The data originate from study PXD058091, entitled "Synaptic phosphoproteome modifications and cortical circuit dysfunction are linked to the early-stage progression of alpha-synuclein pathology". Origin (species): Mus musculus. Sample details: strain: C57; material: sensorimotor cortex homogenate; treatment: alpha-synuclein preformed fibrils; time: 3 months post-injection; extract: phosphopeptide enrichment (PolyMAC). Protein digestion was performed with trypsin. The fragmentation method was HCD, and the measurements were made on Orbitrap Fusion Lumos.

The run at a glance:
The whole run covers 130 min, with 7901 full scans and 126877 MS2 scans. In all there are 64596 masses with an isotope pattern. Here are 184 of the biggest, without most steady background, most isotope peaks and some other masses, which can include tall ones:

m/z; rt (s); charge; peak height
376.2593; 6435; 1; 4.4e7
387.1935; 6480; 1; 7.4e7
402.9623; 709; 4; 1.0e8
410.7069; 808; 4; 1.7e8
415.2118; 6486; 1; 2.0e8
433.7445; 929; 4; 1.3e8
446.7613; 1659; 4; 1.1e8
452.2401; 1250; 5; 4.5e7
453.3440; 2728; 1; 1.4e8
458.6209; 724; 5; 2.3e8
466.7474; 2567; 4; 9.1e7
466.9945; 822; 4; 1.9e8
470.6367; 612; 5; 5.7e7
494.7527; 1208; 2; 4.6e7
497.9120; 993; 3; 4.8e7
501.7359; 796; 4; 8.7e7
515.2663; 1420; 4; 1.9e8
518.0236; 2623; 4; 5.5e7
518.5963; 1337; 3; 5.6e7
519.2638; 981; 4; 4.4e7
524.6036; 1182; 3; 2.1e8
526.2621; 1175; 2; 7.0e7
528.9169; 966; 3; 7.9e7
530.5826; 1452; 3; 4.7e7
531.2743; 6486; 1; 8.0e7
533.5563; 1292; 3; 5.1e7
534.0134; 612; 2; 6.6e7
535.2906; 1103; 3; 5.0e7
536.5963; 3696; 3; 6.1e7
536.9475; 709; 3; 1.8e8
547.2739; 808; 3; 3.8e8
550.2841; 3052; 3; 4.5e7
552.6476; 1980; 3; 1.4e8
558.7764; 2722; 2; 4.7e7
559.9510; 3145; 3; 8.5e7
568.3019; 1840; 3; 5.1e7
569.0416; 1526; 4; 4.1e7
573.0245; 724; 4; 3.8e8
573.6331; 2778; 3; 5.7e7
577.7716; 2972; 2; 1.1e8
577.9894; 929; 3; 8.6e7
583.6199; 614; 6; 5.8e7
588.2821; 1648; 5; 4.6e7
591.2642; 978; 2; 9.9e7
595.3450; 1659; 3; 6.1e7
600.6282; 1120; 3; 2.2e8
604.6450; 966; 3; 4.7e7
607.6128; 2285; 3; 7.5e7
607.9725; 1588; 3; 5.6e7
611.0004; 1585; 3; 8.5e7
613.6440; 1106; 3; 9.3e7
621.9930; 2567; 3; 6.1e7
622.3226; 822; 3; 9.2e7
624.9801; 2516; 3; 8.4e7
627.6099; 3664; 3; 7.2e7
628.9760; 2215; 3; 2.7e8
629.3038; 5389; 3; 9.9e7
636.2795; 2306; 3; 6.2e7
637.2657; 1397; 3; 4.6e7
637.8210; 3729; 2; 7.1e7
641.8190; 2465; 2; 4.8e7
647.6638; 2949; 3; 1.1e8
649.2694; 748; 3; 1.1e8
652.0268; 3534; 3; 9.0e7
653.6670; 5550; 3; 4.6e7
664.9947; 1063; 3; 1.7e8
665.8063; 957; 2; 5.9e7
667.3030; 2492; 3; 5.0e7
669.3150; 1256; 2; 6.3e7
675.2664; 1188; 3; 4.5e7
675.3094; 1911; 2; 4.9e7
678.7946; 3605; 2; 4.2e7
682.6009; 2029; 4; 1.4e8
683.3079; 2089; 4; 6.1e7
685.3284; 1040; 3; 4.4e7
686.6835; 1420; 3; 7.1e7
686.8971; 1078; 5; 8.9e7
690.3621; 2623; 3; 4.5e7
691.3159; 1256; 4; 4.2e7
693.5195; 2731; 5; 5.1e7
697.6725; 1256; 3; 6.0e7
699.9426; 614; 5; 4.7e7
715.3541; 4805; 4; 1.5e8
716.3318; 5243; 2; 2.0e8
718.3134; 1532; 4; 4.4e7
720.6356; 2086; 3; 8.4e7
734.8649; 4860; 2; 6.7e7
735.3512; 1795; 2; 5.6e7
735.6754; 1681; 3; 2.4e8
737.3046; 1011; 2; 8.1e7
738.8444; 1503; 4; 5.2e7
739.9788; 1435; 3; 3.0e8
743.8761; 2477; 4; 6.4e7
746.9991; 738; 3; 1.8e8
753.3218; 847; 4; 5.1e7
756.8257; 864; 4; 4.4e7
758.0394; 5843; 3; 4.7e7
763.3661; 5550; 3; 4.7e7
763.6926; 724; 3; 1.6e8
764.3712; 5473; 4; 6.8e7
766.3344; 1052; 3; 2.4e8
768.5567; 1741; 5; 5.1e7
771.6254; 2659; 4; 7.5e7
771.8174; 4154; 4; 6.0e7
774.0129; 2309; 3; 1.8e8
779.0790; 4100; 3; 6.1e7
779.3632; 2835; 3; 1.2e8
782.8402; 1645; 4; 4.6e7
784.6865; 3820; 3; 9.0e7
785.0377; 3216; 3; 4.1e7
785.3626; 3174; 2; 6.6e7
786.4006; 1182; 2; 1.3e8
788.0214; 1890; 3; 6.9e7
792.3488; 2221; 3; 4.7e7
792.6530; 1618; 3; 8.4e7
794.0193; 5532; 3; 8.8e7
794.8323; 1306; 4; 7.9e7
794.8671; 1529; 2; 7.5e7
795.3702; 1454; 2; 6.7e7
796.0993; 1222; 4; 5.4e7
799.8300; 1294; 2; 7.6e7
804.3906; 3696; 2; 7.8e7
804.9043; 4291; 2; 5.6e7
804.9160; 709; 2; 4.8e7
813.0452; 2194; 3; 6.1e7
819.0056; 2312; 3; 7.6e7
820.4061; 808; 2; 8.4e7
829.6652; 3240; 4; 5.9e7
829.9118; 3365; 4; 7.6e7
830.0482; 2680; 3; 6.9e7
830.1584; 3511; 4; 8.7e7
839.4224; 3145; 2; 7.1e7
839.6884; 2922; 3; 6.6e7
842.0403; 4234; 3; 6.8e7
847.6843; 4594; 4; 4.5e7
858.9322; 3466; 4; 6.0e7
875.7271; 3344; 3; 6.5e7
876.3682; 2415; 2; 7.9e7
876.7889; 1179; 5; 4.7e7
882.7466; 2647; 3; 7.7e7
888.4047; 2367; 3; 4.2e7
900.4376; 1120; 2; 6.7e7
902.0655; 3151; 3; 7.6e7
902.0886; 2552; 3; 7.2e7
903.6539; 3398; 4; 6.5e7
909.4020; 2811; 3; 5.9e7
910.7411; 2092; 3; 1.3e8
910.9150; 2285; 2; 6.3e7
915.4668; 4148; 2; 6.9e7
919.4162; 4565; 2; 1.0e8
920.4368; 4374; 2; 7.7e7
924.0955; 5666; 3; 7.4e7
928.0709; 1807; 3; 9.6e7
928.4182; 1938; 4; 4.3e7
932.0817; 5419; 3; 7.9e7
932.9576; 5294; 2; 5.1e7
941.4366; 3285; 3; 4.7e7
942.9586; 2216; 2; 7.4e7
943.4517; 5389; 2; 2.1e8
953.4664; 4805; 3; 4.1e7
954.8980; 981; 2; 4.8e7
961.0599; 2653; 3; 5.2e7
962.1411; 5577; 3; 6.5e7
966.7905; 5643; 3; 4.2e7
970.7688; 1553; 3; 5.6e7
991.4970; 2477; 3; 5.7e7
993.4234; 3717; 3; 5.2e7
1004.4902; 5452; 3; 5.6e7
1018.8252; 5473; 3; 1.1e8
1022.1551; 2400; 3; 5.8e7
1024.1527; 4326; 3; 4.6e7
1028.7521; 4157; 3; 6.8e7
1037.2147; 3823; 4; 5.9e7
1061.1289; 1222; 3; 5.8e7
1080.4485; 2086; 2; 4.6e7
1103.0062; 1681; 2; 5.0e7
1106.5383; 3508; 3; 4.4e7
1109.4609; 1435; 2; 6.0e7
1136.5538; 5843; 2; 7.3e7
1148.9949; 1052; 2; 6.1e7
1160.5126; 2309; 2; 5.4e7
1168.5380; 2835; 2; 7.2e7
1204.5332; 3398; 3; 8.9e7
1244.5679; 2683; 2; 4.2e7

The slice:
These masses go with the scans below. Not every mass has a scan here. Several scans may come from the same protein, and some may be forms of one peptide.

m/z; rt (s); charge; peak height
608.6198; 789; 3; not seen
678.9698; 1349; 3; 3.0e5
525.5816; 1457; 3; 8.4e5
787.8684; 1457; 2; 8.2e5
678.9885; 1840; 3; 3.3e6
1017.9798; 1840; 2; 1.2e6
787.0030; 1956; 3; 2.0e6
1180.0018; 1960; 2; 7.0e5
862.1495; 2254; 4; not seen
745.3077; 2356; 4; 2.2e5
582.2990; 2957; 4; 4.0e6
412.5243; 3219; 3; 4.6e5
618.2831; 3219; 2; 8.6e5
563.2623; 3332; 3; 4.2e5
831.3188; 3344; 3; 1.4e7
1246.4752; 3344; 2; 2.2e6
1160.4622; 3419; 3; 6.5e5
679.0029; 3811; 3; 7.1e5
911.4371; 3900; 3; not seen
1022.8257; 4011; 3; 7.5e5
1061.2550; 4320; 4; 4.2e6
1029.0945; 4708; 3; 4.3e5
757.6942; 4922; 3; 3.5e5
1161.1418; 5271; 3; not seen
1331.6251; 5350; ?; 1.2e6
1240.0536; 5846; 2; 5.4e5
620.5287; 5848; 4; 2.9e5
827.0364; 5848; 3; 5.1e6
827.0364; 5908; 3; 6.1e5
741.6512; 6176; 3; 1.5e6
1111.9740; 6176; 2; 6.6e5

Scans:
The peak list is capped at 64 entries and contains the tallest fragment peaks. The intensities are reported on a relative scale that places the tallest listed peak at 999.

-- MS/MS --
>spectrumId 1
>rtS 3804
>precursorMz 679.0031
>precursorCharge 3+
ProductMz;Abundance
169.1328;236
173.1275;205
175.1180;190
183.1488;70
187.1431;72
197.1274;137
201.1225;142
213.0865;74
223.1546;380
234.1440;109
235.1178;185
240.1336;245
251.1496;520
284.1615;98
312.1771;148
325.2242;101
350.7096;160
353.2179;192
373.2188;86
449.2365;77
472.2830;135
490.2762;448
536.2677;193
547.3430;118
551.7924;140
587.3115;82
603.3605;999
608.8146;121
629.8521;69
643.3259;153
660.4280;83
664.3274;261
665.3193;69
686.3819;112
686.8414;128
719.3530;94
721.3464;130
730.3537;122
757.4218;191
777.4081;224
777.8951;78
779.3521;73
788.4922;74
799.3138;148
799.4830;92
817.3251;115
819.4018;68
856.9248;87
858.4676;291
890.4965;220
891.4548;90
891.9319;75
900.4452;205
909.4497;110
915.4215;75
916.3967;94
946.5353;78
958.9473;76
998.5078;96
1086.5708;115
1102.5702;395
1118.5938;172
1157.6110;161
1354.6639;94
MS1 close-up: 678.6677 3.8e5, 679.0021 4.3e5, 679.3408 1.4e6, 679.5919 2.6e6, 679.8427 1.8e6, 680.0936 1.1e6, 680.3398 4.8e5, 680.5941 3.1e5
Fragment matches: 234.1440 y2 +SK, 547.3430 y5 +SIL, 660.4280 y6 +L, 788.4922 y7 +Q, 1118.5938 y11, 856.9248 y17++, 900.4452 y18++ +S, 235.1178 b2 +HP, 817.3251 b8, 916.3967 b9 +V, 719.3530 b8-H3PO4, 799.3138 b8-H2O, 891.9319 b18-H2O++
Potential peptides:
  HPSLAS(ph)SGVN(deam)GGTQLSILSK selected as M+1 [moderate, 70%]
Protein: Pituitary adenylate cyclase-activating polypeptide type I receptor (Adcyap1r1, P70205), if the peptide is right

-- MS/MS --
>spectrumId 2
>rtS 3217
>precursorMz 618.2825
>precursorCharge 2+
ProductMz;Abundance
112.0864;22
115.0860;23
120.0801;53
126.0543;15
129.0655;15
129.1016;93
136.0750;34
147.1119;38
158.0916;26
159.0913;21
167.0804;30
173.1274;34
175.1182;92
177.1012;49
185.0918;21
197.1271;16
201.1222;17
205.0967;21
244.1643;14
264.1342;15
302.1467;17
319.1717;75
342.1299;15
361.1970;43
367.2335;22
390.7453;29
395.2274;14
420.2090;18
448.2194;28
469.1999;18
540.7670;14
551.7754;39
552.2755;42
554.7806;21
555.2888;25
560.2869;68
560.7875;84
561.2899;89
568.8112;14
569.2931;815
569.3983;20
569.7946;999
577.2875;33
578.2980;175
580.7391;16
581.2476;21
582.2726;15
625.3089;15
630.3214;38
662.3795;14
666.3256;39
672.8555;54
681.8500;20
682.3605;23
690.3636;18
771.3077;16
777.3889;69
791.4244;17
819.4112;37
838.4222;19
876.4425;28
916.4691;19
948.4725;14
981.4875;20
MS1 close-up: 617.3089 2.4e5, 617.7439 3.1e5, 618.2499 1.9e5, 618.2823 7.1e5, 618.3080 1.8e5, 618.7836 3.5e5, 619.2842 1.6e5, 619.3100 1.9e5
Fragment matches: 175.1182 y1 +R, 319.1717 y3 +GS, 205.0967 b2 +GF, 361.1970 b3 +R, 158.0916 y1-NH3, 302.1467 y3-NH3, 630.3214 y6-H3PO4, 777.3889 y7-H3PO4, 577.2875 b5-H3PO4, 690.3636 b6-H3PO4, 819.4112 b7-H3PO4, 177.1012 a2, 569.2931 precursor-H3PO4++, 112.0864 immonium R-NH3, 120.0801 immonium F, 569.7946 precursor-H3PO4++ iso1
Potential peptides:
  GFRFS(ph)LEGSR [very strong, 99%]
Protein: Sodium channel protein type 2 subunit alpha (Scn2a, B1AWN6)

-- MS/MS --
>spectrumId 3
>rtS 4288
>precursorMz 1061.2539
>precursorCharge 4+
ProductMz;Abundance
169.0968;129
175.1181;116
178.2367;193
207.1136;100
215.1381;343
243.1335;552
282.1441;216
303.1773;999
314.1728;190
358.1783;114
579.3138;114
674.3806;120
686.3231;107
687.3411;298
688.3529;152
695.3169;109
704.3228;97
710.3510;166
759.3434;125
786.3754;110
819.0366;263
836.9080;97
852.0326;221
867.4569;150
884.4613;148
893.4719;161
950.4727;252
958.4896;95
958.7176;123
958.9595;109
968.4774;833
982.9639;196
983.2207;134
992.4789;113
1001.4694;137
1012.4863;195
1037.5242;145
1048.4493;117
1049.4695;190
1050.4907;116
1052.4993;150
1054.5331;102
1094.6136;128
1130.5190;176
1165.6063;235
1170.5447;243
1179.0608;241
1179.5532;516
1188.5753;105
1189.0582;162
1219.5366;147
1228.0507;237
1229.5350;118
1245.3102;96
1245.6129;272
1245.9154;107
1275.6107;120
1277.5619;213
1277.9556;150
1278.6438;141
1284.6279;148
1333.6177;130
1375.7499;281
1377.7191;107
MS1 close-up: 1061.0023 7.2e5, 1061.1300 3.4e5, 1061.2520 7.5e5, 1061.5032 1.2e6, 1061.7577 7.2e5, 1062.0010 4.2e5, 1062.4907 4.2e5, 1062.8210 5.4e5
Fragment matches: 175.1181 y1 +R, 303.1773 y2 +Q, 687.3411 y6, 1048.4493 y9 +PPS(ph), 759.3434 y13++, 1333.6177 y38+++, 243.1335 b2 +LE, 314.1728 b3 +A, 950.4727 y9-H3PO4, 710.3510 y13-H3PO4++, 1049.4695 y19-H3PO4++, 1228.0507 y22-H3PO4++, 215.1381 a2, 282.1441 PPS internal, 358.1783 PPY internal, 579.3138 PPSPSL internal
Potential peptides:
  LEAPPSPSLGSGLGSKPLPPYPTEPSS(ph)PERSPPS(ph)PATDQR selected as M+1 [very weak, 20%]
  LEAPPSPSLGSGLGSKPLPPYPTEPSS(ph)PERS(ph)PPSPATDQR selected as M+1 [very weak, 15%]
  LEAPPSPSLGSGLGSKPLPPYPT(ph)EPSSPERSPPS(ph)PATDQR selected as M+1 [very weak, 5%]
  LEAPPSPSLGSGLGSKPLPPYPT(ph)EPSSPERS(ph)PPSPATDQR selected as M+1 [very weak, 5%]
Same sequence; the site is what is uncertain.
Protein: Capping protein, Arp2/3 and myosin-I linker protein 2 (Carmil2, Q3V3V9), if the peptide is right

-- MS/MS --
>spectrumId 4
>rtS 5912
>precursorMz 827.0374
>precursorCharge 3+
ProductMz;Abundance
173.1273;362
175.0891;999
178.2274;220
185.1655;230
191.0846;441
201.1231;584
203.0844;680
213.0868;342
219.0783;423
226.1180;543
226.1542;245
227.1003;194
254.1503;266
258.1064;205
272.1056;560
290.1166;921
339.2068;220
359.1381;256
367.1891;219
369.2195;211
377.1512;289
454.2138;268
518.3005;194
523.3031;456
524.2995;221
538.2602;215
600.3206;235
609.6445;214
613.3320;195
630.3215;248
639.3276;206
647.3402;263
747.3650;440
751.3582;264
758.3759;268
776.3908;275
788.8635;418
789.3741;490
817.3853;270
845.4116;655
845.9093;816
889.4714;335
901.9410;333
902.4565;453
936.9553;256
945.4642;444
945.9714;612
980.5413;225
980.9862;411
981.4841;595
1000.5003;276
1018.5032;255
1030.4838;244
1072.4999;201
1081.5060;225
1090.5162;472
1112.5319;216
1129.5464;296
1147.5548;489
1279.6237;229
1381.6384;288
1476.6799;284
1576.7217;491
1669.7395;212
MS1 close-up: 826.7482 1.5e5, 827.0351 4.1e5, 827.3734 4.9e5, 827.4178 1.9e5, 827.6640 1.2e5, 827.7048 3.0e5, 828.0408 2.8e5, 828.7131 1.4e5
Fragment matches: 518.3005 y4, 647.3402 y5 +E, 776.3908 y6 +E, 889.4714 y7 +L, 1018.5032 y8 +E, 1147.5548 y9 +E, 203.0844 b2 +AM, 290.1166 b3 +S, 630.3215 y5-NH3, 758.3759 y6-H2O, 1000.5003 y8-H2O, 1129.5464 y9-H2O, 1476.6799 y12-NH3, 1576.7217 y13-H3PO4, 788.8635 y13-H3PO4++, 845.4116 y14-H3PO4++, 901.9410 y15-H3PO4++, 945.4642 y16-H3PO4++, 980.9862 y17-H3PO4++, 272.1056 b3-H2O, 175.0891 a2, 845.9093 y14-H3PO4++ iso1, 945.9714 y16-H3PO4++ iso1, 981.4841 y17-H3PO4++ iso1
Potential peptides:
  AMSMASILT(ph)NTMEELEESRQK [weak, 55%]
  AMSMASILTNT(ph)MEELEESRQK [weak, 40%]
Same sequence; the site is what is uncertain.
Protein: Sodium channel protein type 2 subunit alpha (Scn2a, B1AWN6)

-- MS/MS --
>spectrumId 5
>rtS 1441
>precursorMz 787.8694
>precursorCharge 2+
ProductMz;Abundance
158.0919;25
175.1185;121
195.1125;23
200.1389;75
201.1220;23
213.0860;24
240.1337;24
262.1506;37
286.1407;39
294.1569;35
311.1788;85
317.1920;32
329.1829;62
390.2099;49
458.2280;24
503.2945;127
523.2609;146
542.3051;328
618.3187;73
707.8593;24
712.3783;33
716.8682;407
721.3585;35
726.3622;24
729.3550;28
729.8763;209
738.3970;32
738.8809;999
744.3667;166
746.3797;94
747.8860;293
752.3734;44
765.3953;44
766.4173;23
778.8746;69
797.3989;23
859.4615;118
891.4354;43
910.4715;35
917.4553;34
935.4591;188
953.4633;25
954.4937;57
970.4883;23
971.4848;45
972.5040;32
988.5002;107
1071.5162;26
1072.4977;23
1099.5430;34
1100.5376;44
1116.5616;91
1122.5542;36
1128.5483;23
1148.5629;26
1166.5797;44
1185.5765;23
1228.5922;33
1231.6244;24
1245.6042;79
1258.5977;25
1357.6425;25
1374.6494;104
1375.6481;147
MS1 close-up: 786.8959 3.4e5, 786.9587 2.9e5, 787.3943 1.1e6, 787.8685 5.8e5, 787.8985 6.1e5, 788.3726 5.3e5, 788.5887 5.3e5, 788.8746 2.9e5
Fragment matches: 175.1185 y1 +R, 317.1920 y3 +AA, 542.3051 y6 +PGA, 311.1788 b3 +GPR, 523.2609 b5 +PD, 765.3953 b7 +LE, 158.0919 y1-NH3, 712.3783 y8-H3PO4, 954.4937 y10-H3PO4, 1166.5797 y12-H3PO4, 294.1569 b3-NH3, 935.4591 b9-H3PO4, 738.8809 precursor-H3PO4++, 778.8746 precursor-H2O++, 213.0860 PD internal
Potential peptides:
  GPRPDLETS(ph)PGAAAR [strong, 90%]
  GPRPDLET(ph)SPGAAAR [very weak, 10%]
Same sequence; the site is what is uncertain.
Protein: Capping protein, Arp2/3 and myosin-I linker protein 2 (Carmil2, Q3V3V9)
Likely interfering peptide: AKEEQELQDIQSR, 2+, precursor 787.39. Ions: 200.1389 b2, 262.1506 y2, 329.1829 b3, 390.2099 y3, 503.2945 y4, 618.3187 y5, 746.3797 y6, 859.4615 y7, 988.5002 y8, 1116.5616 y9, 1245.6042 y10, 1374.6494 y11

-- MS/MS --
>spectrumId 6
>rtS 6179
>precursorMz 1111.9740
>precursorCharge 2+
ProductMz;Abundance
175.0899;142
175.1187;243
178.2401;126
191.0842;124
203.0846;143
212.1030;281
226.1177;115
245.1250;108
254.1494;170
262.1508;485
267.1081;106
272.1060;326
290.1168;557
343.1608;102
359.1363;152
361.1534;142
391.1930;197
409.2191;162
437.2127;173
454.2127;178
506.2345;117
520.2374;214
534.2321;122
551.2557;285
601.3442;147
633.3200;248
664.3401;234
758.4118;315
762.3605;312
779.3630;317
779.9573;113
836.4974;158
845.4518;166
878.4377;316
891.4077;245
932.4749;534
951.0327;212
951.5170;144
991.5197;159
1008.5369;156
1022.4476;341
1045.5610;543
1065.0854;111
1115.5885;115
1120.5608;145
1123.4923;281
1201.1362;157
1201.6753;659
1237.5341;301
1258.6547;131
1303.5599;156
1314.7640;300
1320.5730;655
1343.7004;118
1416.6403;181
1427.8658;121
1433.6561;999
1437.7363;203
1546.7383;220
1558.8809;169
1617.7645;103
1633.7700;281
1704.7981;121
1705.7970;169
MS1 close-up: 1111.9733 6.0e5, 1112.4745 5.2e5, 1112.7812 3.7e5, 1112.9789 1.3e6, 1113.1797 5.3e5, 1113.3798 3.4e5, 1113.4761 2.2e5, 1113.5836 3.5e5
Fragment matches: 175.1187 y1 +R, 262.1508 y2 +S, 391.1930 y3 +E, 520.2374 y4 +E, 633.3200 y5 +L, 762.3605 y6 +E, 891.4077 y7 +E, 1022.4476 y8 +M, 1123.4923 y9 +T, 1237.5341 y10 +N, 203.0846 b2 +AM, 290.1168 b3 +S, 245.1250 y2-NH3, 1320.5730 y11-H3PO4, 1433.6561 y12-H3PO4, 1546.7383 y13-H3PO4, 1633.7700 y14-H3PO4, 1704.7981 y15-H3PO4, 272.1060 b3-H2O, 175.0899 a2, 1705.7970 y15-H3PO4 iso1
Potential peptides:
  AMSMASILT(ph)NTMEELEESR [very strong, 99%]
Protein: Sodium channel protein type 2 subunit alpha (Scn2a, B1AWN6)

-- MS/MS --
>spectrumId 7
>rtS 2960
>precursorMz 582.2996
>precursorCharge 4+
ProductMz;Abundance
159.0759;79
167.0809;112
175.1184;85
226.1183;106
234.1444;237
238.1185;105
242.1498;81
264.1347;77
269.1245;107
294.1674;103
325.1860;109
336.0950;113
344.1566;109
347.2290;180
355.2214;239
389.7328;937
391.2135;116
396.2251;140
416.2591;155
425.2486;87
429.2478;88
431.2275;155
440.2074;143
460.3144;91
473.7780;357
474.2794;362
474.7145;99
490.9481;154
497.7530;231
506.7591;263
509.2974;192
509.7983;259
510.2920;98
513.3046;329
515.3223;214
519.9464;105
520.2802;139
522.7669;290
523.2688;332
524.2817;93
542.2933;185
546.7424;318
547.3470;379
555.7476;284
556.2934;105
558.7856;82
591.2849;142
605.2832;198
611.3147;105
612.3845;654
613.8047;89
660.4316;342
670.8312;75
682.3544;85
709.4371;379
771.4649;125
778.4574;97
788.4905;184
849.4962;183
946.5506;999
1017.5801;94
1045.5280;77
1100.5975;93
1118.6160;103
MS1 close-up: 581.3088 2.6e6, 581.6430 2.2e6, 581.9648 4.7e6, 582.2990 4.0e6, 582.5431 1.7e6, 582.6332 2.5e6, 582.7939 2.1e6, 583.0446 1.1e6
Fragment matches: 234.1444 y2 +SK, 347.2290 y3 +L, 460.3144 y4 +I, 547.3470 y5 +S, 660.4316 y6 +L, 788.4905 y7 +Q, 946.5506 y9 +GT, 473.7780 y9++, 294.1674 b2 +HR, 431.2275 b3 +H, 440.2074 b7++, 555.7476 b10++ +SSG, 605.2832 b11++ +V, 771.4649 y7-NH3, 1100.5975 y11-NH3, 391.2135 b7-H3PO4++, 474.7145 b8-H2O++, 506.7591 b10-H3PO4++, 546.7424 b10-H2O++, 556.2934 b11-H3PO4++, 344.1566 GGTQ internal, 474.2794 y9++ iso1
Potential peptides:
  HRHPS(ph)LASSGVNGGTQLSILSK [strong, 95%]
Protein: Pituitary adenylate cyclase-activating polypeptide type I receptor (Adcyap1r1, P70205)

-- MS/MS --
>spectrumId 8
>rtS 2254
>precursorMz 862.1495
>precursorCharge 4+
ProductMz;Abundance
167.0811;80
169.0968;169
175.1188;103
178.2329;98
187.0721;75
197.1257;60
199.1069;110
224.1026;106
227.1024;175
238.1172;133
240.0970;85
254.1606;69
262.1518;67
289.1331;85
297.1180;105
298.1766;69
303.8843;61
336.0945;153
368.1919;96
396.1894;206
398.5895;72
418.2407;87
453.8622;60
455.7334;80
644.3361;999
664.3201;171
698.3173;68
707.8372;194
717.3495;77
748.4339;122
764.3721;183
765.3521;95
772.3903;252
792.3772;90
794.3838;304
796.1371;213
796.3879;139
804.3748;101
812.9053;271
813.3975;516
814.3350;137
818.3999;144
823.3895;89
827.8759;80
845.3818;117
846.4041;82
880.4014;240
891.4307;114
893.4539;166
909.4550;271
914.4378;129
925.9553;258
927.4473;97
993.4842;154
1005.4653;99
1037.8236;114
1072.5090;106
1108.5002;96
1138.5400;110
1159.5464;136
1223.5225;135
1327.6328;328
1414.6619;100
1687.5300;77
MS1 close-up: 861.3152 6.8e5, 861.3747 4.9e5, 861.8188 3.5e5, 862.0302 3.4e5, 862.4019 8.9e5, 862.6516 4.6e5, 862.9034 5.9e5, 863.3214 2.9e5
Fragment matches: 175.1188 y1 +R, 262.1518 y2 +S, 418.2407 y4 +GV, 644.3361 y6 +PE, 772.3903 y7 +Q, 909.4550 y8 +H, 1072.5090 y9 +Y, 1159.5464 y10 +S, 1327.6328 y12 +PA, 664.3201 y12++, 1414.6619 y13 +S, 707.8372 y13++, 764.3721 y14++ +L, 812.9053 y15++ +P, 925.9553 y17++ +PE, 169.0968 b2 +AP, 336.0945 b3 +S(ph), 1108.5002 b21++, 891.4307 y8-H2O, 238.1172 b3-H3PO4, 1138.5400 b23-H3PO4++, 187.0721 GE internal, 199.1069 PT internal, 227.1024 PE internal, 289.1331 C(cam)K internal, 298.1766 PLS internal
Potential peptides:
  APS(ph)PTTAAGEESC(cam)KKPEPLSPASYHQPEGVSR [strong, 95%]
Protein: Microtubule cross-linking factor 2 (Mtcl2, E1U8D0)

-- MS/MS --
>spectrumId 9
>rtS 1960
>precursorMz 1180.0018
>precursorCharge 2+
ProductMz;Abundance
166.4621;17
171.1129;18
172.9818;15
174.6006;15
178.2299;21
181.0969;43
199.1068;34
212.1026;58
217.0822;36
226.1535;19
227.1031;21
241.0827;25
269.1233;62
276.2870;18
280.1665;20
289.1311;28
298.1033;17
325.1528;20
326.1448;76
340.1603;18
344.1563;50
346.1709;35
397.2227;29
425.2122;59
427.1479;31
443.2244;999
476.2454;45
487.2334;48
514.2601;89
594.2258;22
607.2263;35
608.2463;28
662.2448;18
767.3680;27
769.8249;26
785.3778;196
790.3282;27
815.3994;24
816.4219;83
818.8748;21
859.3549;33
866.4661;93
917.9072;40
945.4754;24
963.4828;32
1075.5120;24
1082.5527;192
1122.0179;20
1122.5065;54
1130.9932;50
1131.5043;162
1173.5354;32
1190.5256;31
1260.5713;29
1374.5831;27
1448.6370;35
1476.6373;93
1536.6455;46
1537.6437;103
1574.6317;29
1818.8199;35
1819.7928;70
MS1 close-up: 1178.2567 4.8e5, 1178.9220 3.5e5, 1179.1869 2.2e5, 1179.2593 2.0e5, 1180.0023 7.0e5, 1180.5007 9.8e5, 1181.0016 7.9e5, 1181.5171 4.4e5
Fragment matches: 346.1709 y5, 443.2244 y6 +P, 514.2601 y7 +A, 785.3778 y10 +PSS, 217.0822 b2 +SE, 662.2448 b6, 790.3282 b7 +K, 1574.6317 b13, 767.3680 y10-H2O, 859.3549 b8-H2O, 1476.6373 b13-H3PO4, 1818.8199 b17-H3PO4, 171.1129 PT-CO internal, 181.0969 PT-H2O internal, 199.1068 PT internal, 212.1026 PGG internal, 269.1233 PGGG internal, 289.1311 C(cam)K internal, 326.1448 PGGGG internal, 487.2334 PTC(cam)K internal
Potential peptides:
  SESPTC(cam)KSC(cam)KS(ph)ELPSSAPGGGGV [weak, 50%]
  SESPTC(cam)KS(ph)C(cam)KSELPSSAPGGGGV [very weak, 35%]
Same sequence; the site is what is uncertain.
Protein: FXYD domain-containing ion transport regulator 7 (Fxyd7, P59648)

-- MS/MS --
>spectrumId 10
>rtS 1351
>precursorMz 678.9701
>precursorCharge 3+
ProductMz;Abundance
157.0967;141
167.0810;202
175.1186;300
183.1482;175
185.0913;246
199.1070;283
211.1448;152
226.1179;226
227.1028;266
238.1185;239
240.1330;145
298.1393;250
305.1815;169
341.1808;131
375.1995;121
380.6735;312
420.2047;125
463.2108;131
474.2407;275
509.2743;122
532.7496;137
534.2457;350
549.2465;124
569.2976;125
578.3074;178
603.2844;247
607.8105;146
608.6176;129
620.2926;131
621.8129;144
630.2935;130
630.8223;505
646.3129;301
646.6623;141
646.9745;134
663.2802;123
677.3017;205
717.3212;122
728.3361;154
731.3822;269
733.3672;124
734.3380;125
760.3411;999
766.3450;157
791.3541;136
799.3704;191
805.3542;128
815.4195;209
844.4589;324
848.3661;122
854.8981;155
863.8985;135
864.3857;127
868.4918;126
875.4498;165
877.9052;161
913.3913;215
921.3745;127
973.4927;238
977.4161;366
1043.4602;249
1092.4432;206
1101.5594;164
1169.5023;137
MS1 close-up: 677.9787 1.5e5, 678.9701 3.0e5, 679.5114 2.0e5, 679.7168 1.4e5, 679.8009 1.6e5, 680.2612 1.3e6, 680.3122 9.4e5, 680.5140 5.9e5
Fragment matches: 175.1186 y1 +R, 463.2108 y4 +GAC(cam), 534.2457 y5 +A, 663.2802 y6 +E, 760.3411 y7 +P, 380.6735 y7++, 1043.4602 y10 +PGE, 848.3661 y17++, 211.1448 b2 +LP, 1169.5023 y12-H3PO4, 728.3361 y15-H3PO4++, 799.3704 y17-H3PO4++, 863.8985 y18-H3PO4++, 183.1482 a2, 646.3129 precursor-H3PO4+++, 298.1393 PEA internal
Potential peptides:
  LPEAATGKGS(ph)PGEPEAGAC(cam)R [very strong, 98%]
Protein: E3 ubiquitin-protein ligase MARCHF11 (Marchf11, Q8CBH7)

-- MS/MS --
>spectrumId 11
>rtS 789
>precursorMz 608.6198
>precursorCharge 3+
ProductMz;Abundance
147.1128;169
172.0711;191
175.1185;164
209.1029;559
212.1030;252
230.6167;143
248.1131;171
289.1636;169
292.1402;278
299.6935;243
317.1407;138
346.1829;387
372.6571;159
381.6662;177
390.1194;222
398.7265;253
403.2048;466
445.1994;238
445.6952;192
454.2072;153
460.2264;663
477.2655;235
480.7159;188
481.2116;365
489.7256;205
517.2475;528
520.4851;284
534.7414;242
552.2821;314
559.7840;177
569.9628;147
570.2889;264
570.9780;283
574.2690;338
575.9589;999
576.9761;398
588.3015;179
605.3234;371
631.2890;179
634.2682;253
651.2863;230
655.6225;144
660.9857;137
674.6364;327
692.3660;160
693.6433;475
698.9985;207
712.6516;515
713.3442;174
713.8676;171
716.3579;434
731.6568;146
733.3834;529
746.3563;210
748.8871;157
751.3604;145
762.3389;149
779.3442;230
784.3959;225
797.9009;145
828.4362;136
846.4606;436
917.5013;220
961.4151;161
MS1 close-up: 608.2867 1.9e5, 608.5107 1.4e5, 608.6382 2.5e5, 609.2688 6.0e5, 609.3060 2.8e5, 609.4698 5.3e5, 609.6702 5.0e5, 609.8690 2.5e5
Fragment matches: 175.1185 y1 +R, 289.1636 y3 +GG, 346.1829 y4 +G, 403.2048 y5 +G, 460.2264 y6 +G, 230.6167 y6++, 517.2475 y7 +G, 574.2690 y8 +G, 605.3234 b11-H3PO4++, 575.9589 precursor-H3PO4+++, 172.0711 GGG internal
Potential peptides:
  WRFPARPGTT(ph)GGGGGGGR [weak, 50%]
  WRFPARPGT(ph)TGGGGGGGR [weak, 40%]
Same sequence; the site is what is uncertain.
Protein: Histone-lysine N-methyltransferase 2A (Kmt2a, P55200)

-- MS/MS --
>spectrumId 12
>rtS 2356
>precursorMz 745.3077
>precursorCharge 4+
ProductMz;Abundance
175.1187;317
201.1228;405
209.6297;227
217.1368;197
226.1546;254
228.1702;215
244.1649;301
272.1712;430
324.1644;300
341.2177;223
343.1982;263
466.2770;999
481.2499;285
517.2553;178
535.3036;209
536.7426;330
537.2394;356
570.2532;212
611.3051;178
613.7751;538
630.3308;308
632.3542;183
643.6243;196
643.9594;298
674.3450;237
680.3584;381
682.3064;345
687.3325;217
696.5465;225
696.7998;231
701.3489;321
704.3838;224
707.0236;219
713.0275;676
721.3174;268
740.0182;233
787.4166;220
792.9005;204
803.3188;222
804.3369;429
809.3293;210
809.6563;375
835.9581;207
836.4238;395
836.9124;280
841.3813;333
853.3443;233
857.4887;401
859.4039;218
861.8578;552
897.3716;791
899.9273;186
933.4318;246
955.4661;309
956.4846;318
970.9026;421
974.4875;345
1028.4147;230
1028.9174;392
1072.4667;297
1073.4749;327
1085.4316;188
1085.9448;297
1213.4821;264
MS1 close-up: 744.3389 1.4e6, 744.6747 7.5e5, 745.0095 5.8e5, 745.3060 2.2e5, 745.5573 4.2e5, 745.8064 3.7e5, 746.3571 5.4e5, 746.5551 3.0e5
Fragment matches: 175.1187 y1 +R, 209.6297 y3++ +SR, 324.1644 y5++ +ND, 570.2532 y9++, 613.7751 y10++ +S, 682.3064 y11++ +H, 804.3369 y13++ +DE, 861.8578 y14++ +D, 897.3716 y15++ +A, 970.9026 y16++ +F, 1028.4147 y17++ +D, 1085.4316 y18++ +N, 228.1702 b2 +VK, 343.1982 b3 +D, 809.3293 b7, 853.3443 y14-NH3++, 1028.9174 y17++ iso1
Potential peptides:
  VKDIGS(ph)ENDFADDEHSTFEDNDSRR [very strong, 99%]
Protein: Sodium channel protein type 2 subunit alpha (Scn2a, B1AWN6)

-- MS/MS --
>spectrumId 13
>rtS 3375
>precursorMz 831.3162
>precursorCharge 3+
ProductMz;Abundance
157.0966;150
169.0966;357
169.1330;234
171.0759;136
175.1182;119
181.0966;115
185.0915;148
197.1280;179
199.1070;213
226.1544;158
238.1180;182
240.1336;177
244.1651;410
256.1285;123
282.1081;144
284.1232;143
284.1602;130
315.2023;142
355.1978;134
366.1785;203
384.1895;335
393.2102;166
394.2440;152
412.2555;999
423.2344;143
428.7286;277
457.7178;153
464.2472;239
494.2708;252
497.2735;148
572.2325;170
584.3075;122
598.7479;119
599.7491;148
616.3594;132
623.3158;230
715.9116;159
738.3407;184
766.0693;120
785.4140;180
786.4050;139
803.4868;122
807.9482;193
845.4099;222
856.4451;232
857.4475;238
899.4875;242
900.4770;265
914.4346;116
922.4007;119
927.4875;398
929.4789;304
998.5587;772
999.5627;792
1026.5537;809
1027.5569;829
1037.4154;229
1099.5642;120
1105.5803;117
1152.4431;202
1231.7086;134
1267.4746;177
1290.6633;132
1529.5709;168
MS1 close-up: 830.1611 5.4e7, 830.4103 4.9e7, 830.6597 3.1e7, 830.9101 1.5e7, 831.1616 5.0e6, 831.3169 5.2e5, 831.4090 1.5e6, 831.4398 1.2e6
Fragment matches: 175.1182 y1 +R, 423.2344 y3 +TF, 494.2708 y4 +A, 623.3158 y5 +E, 738.3407 y6 +D, 1037.4154 y9-H3PO4, 1152.4431 y10-H3PO4, 1267.4746 y11-H3PO4, 1529.5709 y13-H3PO4, 572.2325 b6-H2O
Potential peptides:
  QSTSADFKDFDDDS(ph)DDEATFR [strong, 90%]
Protein: Poly(A) binding protein, cytoplasmic 1-like 2A (Pabpc1l2a, A0ABA7IW68)

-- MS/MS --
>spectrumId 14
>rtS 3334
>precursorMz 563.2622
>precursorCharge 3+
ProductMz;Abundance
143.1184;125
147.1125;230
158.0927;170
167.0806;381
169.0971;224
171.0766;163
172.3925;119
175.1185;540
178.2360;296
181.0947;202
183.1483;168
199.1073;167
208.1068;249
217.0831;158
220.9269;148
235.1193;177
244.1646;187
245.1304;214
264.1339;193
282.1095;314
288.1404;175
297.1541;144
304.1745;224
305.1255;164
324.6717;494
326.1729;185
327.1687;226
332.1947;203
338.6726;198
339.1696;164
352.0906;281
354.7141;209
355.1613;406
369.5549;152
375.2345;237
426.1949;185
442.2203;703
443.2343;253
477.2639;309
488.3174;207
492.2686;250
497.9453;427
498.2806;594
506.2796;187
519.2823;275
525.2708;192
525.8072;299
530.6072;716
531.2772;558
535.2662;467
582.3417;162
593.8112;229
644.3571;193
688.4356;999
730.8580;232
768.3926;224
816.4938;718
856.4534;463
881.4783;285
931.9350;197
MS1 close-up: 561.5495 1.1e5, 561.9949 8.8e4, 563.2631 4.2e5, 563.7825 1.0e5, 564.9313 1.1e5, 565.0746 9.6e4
Fragment matches: 175.1185 y1 +R, 375.2345 y3 +SI, 488.3174 y4 +L, 688.4356 y6 +SL, 816.4938 y7 +Q, 525.8072 y9++ +PH, 304.1745 b2 +RF, 158.0927 y1-NH3, 530.6072 precursor-H3PO4+++
Potential peptides:
  RFS(ph)S(ph)PHQSLLSIR [very strong, 99%]
Protein: Sodium channel protein type 2 subunit alpha (Scn2a, B1AWN6)

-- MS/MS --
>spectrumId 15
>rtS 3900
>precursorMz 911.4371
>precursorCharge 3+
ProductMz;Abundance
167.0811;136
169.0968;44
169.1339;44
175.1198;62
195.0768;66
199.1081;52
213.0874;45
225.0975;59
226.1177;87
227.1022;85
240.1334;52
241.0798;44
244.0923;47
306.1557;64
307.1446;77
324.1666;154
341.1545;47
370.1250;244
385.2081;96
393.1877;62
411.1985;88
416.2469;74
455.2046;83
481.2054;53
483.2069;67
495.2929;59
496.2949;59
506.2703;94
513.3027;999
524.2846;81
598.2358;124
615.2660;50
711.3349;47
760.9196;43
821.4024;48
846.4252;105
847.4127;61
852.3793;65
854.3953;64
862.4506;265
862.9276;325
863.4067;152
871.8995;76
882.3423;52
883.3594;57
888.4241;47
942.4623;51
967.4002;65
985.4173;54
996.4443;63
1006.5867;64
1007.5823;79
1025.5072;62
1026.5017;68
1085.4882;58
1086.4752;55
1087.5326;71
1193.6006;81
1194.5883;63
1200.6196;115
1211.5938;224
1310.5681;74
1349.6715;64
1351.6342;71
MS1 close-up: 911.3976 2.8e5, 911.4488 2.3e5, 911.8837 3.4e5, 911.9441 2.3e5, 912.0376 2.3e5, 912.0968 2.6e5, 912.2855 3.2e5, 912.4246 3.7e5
Fragment matches: no ion series assigned
Potential peptides: no confident match

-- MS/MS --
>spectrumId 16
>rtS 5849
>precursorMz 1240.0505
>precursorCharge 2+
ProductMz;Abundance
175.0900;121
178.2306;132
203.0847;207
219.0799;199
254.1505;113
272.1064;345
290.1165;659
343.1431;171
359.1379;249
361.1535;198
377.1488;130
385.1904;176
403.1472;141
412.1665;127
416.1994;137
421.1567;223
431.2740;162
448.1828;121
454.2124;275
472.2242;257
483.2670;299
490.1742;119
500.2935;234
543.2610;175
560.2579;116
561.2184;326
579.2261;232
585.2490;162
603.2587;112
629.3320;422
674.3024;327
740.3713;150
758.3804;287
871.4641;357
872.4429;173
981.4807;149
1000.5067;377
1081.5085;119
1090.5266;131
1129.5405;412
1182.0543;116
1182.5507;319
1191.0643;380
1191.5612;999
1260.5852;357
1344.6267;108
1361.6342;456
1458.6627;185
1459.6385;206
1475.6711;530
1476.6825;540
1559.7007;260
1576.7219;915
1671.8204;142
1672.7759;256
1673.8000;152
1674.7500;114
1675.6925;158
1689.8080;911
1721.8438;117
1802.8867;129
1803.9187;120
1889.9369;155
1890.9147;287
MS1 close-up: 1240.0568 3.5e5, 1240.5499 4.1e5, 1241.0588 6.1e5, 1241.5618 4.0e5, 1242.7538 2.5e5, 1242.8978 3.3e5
Relative to scan 6, the neutral mass is about 256.15 Da heavier. The peaks in common include that scan's b2 and b3. Shifted by that mass: that scan's y1 to 431.2740 (y3 here).
Fragment matches: 431.2740 y3 +RQK, 203.0847 b2 +AM, 290.1165 b3 +S, 421.1567 b4 +M, 579.2261 b6 +AS, 500.2935 y4-H3PO4, 629.3320 y5-H3PO4, 758.3804 y6-H3PO4, 871.4641 y7-H3PO4, 1000.5067 y8-H3PO4, 1129.5405 y9-H3PO4, 1260.5852 y10-H3PO4, 1361.6342 y11-H3PO4, 1475.6711 y12-H3PO4, 1576.7219 y13-H3PO4, 1689.8080 y14-H3PO4, 1802.8867 y15-H3PO4, 1889.9369 y16-H3PO4, 272.1064 b3-H2O, 403.1472 b4-H2O, 561.2184 b6-H2O, 674.3024 b7-H2O, 175.0900 a2, 1191.0643 precursor-H3PO4++, 219.0799 MS internal, 377.1488 SMAS internal, 448.1828 TNTM internal, 1191.5612 precursor-H3PO4++ iso1, 1476.6825 y12-H3PO4 iso1
Potential peptides:
  AMSMASILTNTMEELEES(ph)RQK [very strong, 99%]
Protein: Sodium channel protein type 2 subunit alpha (Scn2a, B1AWN6)

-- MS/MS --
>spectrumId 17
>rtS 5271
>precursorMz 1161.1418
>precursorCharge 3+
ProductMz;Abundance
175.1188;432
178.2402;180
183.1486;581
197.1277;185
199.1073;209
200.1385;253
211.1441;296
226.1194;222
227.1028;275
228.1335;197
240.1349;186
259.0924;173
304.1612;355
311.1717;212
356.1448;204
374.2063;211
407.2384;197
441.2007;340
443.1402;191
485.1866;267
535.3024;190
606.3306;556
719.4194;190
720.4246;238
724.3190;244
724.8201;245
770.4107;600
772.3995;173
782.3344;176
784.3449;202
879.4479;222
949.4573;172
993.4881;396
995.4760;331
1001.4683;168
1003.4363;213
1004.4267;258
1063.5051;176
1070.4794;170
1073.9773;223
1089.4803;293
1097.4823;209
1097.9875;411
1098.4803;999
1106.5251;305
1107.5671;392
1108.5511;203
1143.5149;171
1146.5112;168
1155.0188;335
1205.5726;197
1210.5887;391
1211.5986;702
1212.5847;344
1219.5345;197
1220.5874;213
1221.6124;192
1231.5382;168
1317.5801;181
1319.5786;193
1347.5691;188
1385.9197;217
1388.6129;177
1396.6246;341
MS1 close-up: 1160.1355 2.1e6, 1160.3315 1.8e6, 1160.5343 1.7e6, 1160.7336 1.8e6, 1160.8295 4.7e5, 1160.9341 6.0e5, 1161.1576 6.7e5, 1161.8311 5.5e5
Fragment matches: no ion series assigned
Potential peptides: unassigned

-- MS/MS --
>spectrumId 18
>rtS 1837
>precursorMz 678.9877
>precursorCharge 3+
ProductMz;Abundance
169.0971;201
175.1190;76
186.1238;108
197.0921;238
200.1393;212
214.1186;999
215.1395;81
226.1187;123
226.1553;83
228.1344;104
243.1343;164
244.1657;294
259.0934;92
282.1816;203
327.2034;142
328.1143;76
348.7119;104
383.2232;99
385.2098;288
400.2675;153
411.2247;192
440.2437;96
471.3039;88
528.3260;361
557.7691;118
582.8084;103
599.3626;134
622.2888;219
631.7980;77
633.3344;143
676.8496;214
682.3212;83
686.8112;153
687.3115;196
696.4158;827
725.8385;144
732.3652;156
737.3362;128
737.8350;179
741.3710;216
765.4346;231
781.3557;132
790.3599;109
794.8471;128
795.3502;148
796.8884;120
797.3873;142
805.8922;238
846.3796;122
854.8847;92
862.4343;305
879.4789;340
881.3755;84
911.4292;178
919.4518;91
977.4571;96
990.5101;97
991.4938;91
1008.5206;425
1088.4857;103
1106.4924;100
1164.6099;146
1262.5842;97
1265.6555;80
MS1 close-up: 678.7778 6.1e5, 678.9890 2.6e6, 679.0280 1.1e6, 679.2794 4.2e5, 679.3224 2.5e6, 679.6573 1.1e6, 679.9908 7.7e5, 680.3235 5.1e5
Fragment matches: 244.1657 y2 +PK, 400.2675 y3 +R, 471.3039 y4 +A, 528.3260 y5 +G, 599.3626 y6 +A, 696.4158 y7 +P, 348.7119 y7++, 977.4571 y9 +NS(ph), 1106.4924 y10 +E, 1262.5842 y12 +GV, 631.7980 y12++, 682.3212 y13++ +T, 725.8385 y14++ +S, 790.3599 y15++ +E, 854.8847 y16++ +E, 911.4292 y17++ +L, 214.1186 b2 +VN, 327.2034 b3 +L, 226.1553 y2-H2O, 765.4346 y8-H3PO4, 846.3796 y8-NH3, 383.2232 y8-H3PO4++, 879.4789 y9-H3PO4, 440.2437 y9-H3PO4++, 1008.5206 y10-H3PO4, 1088.4857 y10-H2O, 1164.6099 y12-H3PO4, 582.8084 y12-H3PO4++, 1265.6555 y13-H3PO4, 633.3344 y13-H3PO4++, 676.8496 y14-H3PO4++, 741.3710 y15-H3PO4++, 781.3557 y15-H2O++, 805.8922 y16-H3PO4++, 862.4343 y17-H3PO4++, 919.4518 y18-H3PO4++, 197.0921 b2-NH3, 186.1238 a2, 169.0971 PA internal, 200.1393 NL-CO internal, 215.1395 LE-CO internal, 226.1187 PAG internal, 228.1344 NL internal, 243.1343 LE internal, 259.0934 EE internal
Potential peptides:
  VNLEESTGVENS(ph)PAGARPK [very strong, 99%]
Protein: Sec1 family domain-containing protein 1 (Scfd1, Q8BRF7)

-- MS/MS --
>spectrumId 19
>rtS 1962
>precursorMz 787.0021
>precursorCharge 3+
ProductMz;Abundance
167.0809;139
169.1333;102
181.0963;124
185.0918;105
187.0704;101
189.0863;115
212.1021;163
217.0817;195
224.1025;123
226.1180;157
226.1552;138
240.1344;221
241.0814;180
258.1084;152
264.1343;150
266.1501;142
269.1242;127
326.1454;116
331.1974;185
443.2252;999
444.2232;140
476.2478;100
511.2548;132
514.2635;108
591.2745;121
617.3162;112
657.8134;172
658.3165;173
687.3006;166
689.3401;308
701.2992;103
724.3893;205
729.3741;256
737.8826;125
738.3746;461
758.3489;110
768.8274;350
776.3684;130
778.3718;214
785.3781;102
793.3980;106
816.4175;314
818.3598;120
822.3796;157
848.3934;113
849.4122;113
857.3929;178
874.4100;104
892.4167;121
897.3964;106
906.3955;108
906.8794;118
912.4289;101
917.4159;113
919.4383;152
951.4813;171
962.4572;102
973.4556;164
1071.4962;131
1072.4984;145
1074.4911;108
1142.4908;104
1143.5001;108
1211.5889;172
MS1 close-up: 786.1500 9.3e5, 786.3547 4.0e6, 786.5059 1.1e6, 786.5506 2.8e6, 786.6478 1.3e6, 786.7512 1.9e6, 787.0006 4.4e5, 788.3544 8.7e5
Fragment matches: 443.2252 y6, 514.2635 y7 +A, 785.3781 y10 +PSS, 217.0817 b2 +SE, 189.0863 a2
Potential peptides:
  SES(ph)PTC(cam)KSC(cam)KSELPSSAPGGGGV [very weak, 30%]
  SESPTC(cam)KSC(cam)KS(ph)ELPSSAPGGGGV [very weak, 15%]
  SESPTC(cam)KS(ph)C(cam)KSELPSSAPGGGGV [very weak, 5%]
  SESPT(ph)C(cam)KSC(cam)KSELPSSAPGGGGV [very weak, 5%]
Same sequence; the site is what is uncertain.
Protein: FXYD domain-containing ion transport regulator 7 (Fxyd7, P59648), if the peptide is right

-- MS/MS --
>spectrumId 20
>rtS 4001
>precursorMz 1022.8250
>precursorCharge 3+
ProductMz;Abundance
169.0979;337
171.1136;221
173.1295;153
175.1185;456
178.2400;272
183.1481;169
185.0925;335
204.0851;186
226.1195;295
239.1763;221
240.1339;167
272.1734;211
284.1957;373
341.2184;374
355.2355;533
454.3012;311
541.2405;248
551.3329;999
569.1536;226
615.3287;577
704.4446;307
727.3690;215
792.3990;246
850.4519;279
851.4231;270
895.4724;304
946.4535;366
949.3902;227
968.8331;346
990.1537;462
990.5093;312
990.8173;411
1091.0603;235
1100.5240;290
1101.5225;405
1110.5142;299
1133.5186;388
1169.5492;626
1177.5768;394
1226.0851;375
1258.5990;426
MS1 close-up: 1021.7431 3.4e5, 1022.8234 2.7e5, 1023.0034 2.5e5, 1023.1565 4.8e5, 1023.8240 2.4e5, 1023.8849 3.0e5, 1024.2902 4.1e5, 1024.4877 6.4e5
Fragment matches: 175.1185 y1 +R, 615.3287 y5, 171.1136 b2 +LG, 284.1957 b3 +I, 355.2355 b4 +A, 454.3012 b5 +V, 704.4446 b7 +IH, 1226.0851 b23++, 551.3329 y5-CH4SO, 851.4231 b17-H2O++, 341.2184 GIAV internal
Potential peptides:
  LGIAVIHGEAQDAESDLVDGRHS(ph)PPM(ox)VR selected as M+1 [weak, 50%]
  LGIAVIHGEAQDAES(ph)DLVDGRHSPPM(ox)VR selected as M+1 [weak, 40%]
Same sequence; the site is what is uncertain.
Protein: Phosphoribosyl pyrophosphate synthase-associated protein 2 (Prpsap2, Q8R574)

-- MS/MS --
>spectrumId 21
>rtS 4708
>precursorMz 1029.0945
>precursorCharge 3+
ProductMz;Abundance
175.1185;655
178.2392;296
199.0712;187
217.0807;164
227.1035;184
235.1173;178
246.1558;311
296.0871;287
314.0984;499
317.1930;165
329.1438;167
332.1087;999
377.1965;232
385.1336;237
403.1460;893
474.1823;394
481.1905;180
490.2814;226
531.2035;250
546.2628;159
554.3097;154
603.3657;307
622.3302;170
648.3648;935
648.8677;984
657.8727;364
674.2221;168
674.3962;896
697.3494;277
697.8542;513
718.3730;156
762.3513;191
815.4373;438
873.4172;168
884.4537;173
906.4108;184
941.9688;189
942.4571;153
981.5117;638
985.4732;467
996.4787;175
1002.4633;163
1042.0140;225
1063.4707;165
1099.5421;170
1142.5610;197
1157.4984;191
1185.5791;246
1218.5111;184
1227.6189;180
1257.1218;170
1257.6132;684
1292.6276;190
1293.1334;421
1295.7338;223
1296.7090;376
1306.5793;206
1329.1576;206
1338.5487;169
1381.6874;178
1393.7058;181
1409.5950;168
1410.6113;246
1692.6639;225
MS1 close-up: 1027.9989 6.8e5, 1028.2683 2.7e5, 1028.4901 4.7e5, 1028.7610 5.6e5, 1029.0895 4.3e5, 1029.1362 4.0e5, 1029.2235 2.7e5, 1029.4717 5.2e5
Fragment matches: 175.1185 y1 +R, 246.1558 y2 +A, 377.1965 y3 +M, 490.2814 y4 +L, 603.3657 y5 +L, 815.4373 y7 +PD, 481.1905 b4, 762.3513 b7 +PLA, 906.4108 b9 +GS, 1338.5487 b13, 1409.5950 b14 +A, 884.4537 y8-H3PO4, 981.5117 y9-H3PO4, 1410.6113 y27-H2O++, 329.1438 VGGD internal
Potential peptides:
  DMPHPLAGSSSEEAVGGDST(ph)PS(ph)PDLLMAR selected as M+1 [weak, 55%]
  DMPHPLAGSSSEEAVGGDS(ph)TPS(ph)PDLLMAR selected as M+1 [very weak, 30%]
Same sequence; the site is what is uncertain.
Protein: Sorting nexin-30 (Snx30, Q8CE50)

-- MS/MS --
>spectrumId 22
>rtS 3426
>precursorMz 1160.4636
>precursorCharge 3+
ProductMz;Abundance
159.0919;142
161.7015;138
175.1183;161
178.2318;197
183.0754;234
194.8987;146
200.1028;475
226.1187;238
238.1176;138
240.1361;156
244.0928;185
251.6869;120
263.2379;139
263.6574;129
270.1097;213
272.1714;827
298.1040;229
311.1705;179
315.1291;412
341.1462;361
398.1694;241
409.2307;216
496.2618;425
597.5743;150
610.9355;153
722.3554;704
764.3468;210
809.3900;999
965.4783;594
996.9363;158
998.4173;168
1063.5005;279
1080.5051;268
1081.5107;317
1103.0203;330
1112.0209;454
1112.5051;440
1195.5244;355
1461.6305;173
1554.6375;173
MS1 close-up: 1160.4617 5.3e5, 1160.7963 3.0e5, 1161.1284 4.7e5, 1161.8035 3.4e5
Fragment matches: 175.1183 y1 +R, 272.1714 y2 +P, 409.2307 y3 +H, 496.2618 y4 +S, 722.3554 y6 +PE, 809.3900 y7 +S, 965.4783 y9 +GV, 1080.5051 y10 +D, 1195.5244 y11 +D, 1554.6375 y14 +DED, 200.1028 b2 +AQ, 315.1291 b3 +D, 183.0754 b2-NH3, 298.1040 b3-NH3, 244.0928 QD internal, 159.0919 immonium W, 1081.5107 y10 iso1
Potential peptides:
  AQDAT(ph)AGVLWNEEDTDEDEDDDGVSPESHPR [weak, 50%]
  AQDATAGVLWNEEDT(ph)DEDEDDDGVSPESHPR [weak, 40%]
Same sequence; the site is what is uncertain.
Protein: 28S rRNA (cytosine-C(5))-methyltransferase (Nop2, Q922K7)

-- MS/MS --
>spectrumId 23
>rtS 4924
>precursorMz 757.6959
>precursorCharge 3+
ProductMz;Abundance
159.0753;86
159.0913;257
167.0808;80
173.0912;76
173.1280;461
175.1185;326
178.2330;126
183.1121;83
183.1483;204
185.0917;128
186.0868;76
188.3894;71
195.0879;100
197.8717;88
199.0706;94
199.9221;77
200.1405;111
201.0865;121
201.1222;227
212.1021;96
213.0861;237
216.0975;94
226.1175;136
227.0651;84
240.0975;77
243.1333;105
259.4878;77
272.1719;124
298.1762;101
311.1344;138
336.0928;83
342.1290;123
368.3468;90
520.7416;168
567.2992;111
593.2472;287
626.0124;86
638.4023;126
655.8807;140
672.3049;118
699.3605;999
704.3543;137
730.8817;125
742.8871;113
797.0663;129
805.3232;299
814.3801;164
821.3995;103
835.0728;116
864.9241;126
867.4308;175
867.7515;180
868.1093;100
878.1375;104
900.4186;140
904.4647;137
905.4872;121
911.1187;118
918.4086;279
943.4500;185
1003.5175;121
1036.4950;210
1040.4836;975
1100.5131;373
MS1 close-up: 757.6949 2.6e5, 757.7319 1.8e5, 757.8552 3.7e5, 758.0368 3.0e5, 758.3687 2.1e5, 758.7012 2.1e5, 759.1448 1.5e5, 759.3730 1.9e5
Fragment matches: 175.1185 y1 +R, 272.1719 y2 +P, 699.3605 y6, 814.3801 y7 +D, 1040.4836 y9 +PE, 520.7416 y9++, 593.2472 b5, 805.3232 b7 +PD, 918.4086 b8 +I, 1100.5131 b10-H2O, 298.1762 SLP internal, 336.0928 S(ph)PA internal, 342.1290 PED internal
Potential peptides:
  RTS(ph)PAPDILSLPEDPC(cam)LGPR [moderate, 80%]
  RT(ph)SPAPDILSLPEDPC(cam)LGPR [very weak, 10%]
Same sequence; the site is what is uncertain.
Protein: Capping protein, Arp2/3 and myosin-I linker protein 2 (Carmil2, Q3V3V9)

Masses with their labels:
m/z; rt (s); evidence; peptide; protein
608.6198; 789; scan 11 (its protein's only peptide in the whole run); WRFPARPGTT(ph)GGGGGGGR (site uncertain); Kmt2a (rests on one peptide)
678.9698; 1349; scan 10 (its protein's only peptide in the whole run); LPEAATGKGS(ph)PGEPEAGAC(cam)R; Marchf11 (rests on one peptide)
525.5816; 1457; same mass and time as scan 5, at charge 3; GPRPDLETS(ph)PGAAAR (site uncertain); Carmil2
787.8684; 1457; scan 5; GPRPDLETS(ph)PGAAAR (site uncertain); Carmil2
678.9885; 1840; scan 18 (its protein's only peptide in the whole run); VNLEESTGVENS(ph)PAGARPK; Scfd1 (rests on one peptide)
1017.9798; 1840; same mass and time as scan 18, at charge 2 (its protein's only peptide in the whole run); VNLEESTGVENS(ph)PAGARPK; Scfd1 (rests on one peptide)
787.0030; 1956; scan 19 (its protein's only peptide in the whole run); SES(ph)PTC(cam)KSC(cam)KSELPSSAPGGGGV (only a guess); Fxyd7, if the peptide is right (rests on one peptide)
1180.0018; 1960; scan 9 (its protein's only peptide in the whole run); SESPTC(cam)KSC(cam)KS(ph)ELPSSAPGGGGV (site uncertain); Fxyd7 (rests on one peptide)
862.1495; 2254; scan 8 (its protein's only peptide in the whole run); APS(ph)PTTAAGEESC(cam)KKPEPLSPASYHQPEGVSR; Mtcl2 (rests on one peptide)
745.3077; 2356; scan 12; VKDIGS(ph)ENDFADDEHSTFEDNDSRR; Scn2a
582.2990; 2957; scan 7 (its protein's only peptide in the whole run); HRHPS(ph)LASSGVNGGTQLSILSK; Adcyap1r1 (rests on one peptide)
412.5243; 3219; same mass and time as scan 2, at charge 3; GFRFS(ph)LEGSR; Scn2a
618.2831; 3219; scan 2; GFRFS(ph)LEGSR; Scn2a
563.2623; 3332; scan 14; RFS(ph)S(ph)PHQSLLSIR; Scn2a
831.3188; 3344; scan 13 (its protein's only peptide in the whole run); QSTSADFKDFDDDS(ph)DDEATFR; Pabpc1l2a (rests on one peptide)
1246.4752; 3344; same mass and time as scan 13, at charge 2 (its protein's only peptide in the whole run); QSTSADFKDFDDDS(ph)DDEATFR; Pabpc1l2a (rests on one peptide)
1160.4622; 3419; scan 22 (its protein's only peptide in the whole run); AQDAT(ph)AGVLWNEEDTDEDEDDDGVSPESHPR (site uncertain); Nop2 (rests on one peptide)
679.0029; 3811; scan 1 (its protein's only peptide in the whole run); HPSLAS(ph)SGVN(deam)GGTQLSILSK selected as M+1 (uncertain); Adcyap1r1, if the peptide is right (rests on one peptide)
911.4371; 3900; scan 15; not assigned; -
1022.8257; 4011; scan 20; LGIAVIHGEAQDAESDLVDGRHS(ph)PPM(ox)VR selected as M+1 (site uncertain); Prpsap2
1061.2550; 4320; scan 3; LEAPPSPSLGSGLGSKPLPPYPTEPSS(ph)PERSPPS(ph)PATDQR selected as M+1 (only a guess); Carmil2, if the peptide is right
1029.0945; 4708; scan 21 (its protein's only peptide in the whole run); DMPHPLAGSSSEEAVGGDST(ph)PS(ph)PDLLMAR selected as M+1 (site uncertain); Snx30 (rests on one peptide)
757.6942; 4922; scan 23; RTS(ph)PAPDILSLPEDPC(cam)LGPR (site uncertain); Carmil2
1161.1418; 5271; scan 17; not assigned; -
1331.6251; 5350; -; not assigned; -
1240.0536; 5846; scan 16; AMSMASILTNTMEELEES(ph)RQK; Scn2a
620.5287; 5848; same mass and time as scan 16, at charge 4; AMSMASILTNTMEELEES(ph)RQK; Scn2a
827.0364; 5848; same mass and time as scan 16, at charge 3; AMSMASILTNTMEELEES(ph)RQK; Scn2a
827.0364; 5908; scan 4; AMSMASILT(ph)NTMEELEESRQK (site uncertain); Scn2a
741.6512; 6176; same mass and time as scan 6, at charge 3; AMSMASILT(ph)NTMEELEESR; Scn2a
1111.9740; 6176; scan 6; AMSMASILT(ph)NTMEELEESR; Scn2a

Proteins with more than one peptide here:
- Scans 2, 4, 6, 12, 14 and 16: 5 peptides of Sodium channel protein type 2 subunit alpha (Scn2a, B1AWN6). These scans cover residues 536-545, 551-563, 584-608 and 705-725 of its 2006 residues.
- Scans 5 and 23: 2 peptides of Capping protein, Arp2/3 and myosin-I linker protein 2 (Carmil2, Q3V3V9). These scans cover residues 1000-1014 and 1212-1231 of its 1296 residues. Scan 3 may belong here too.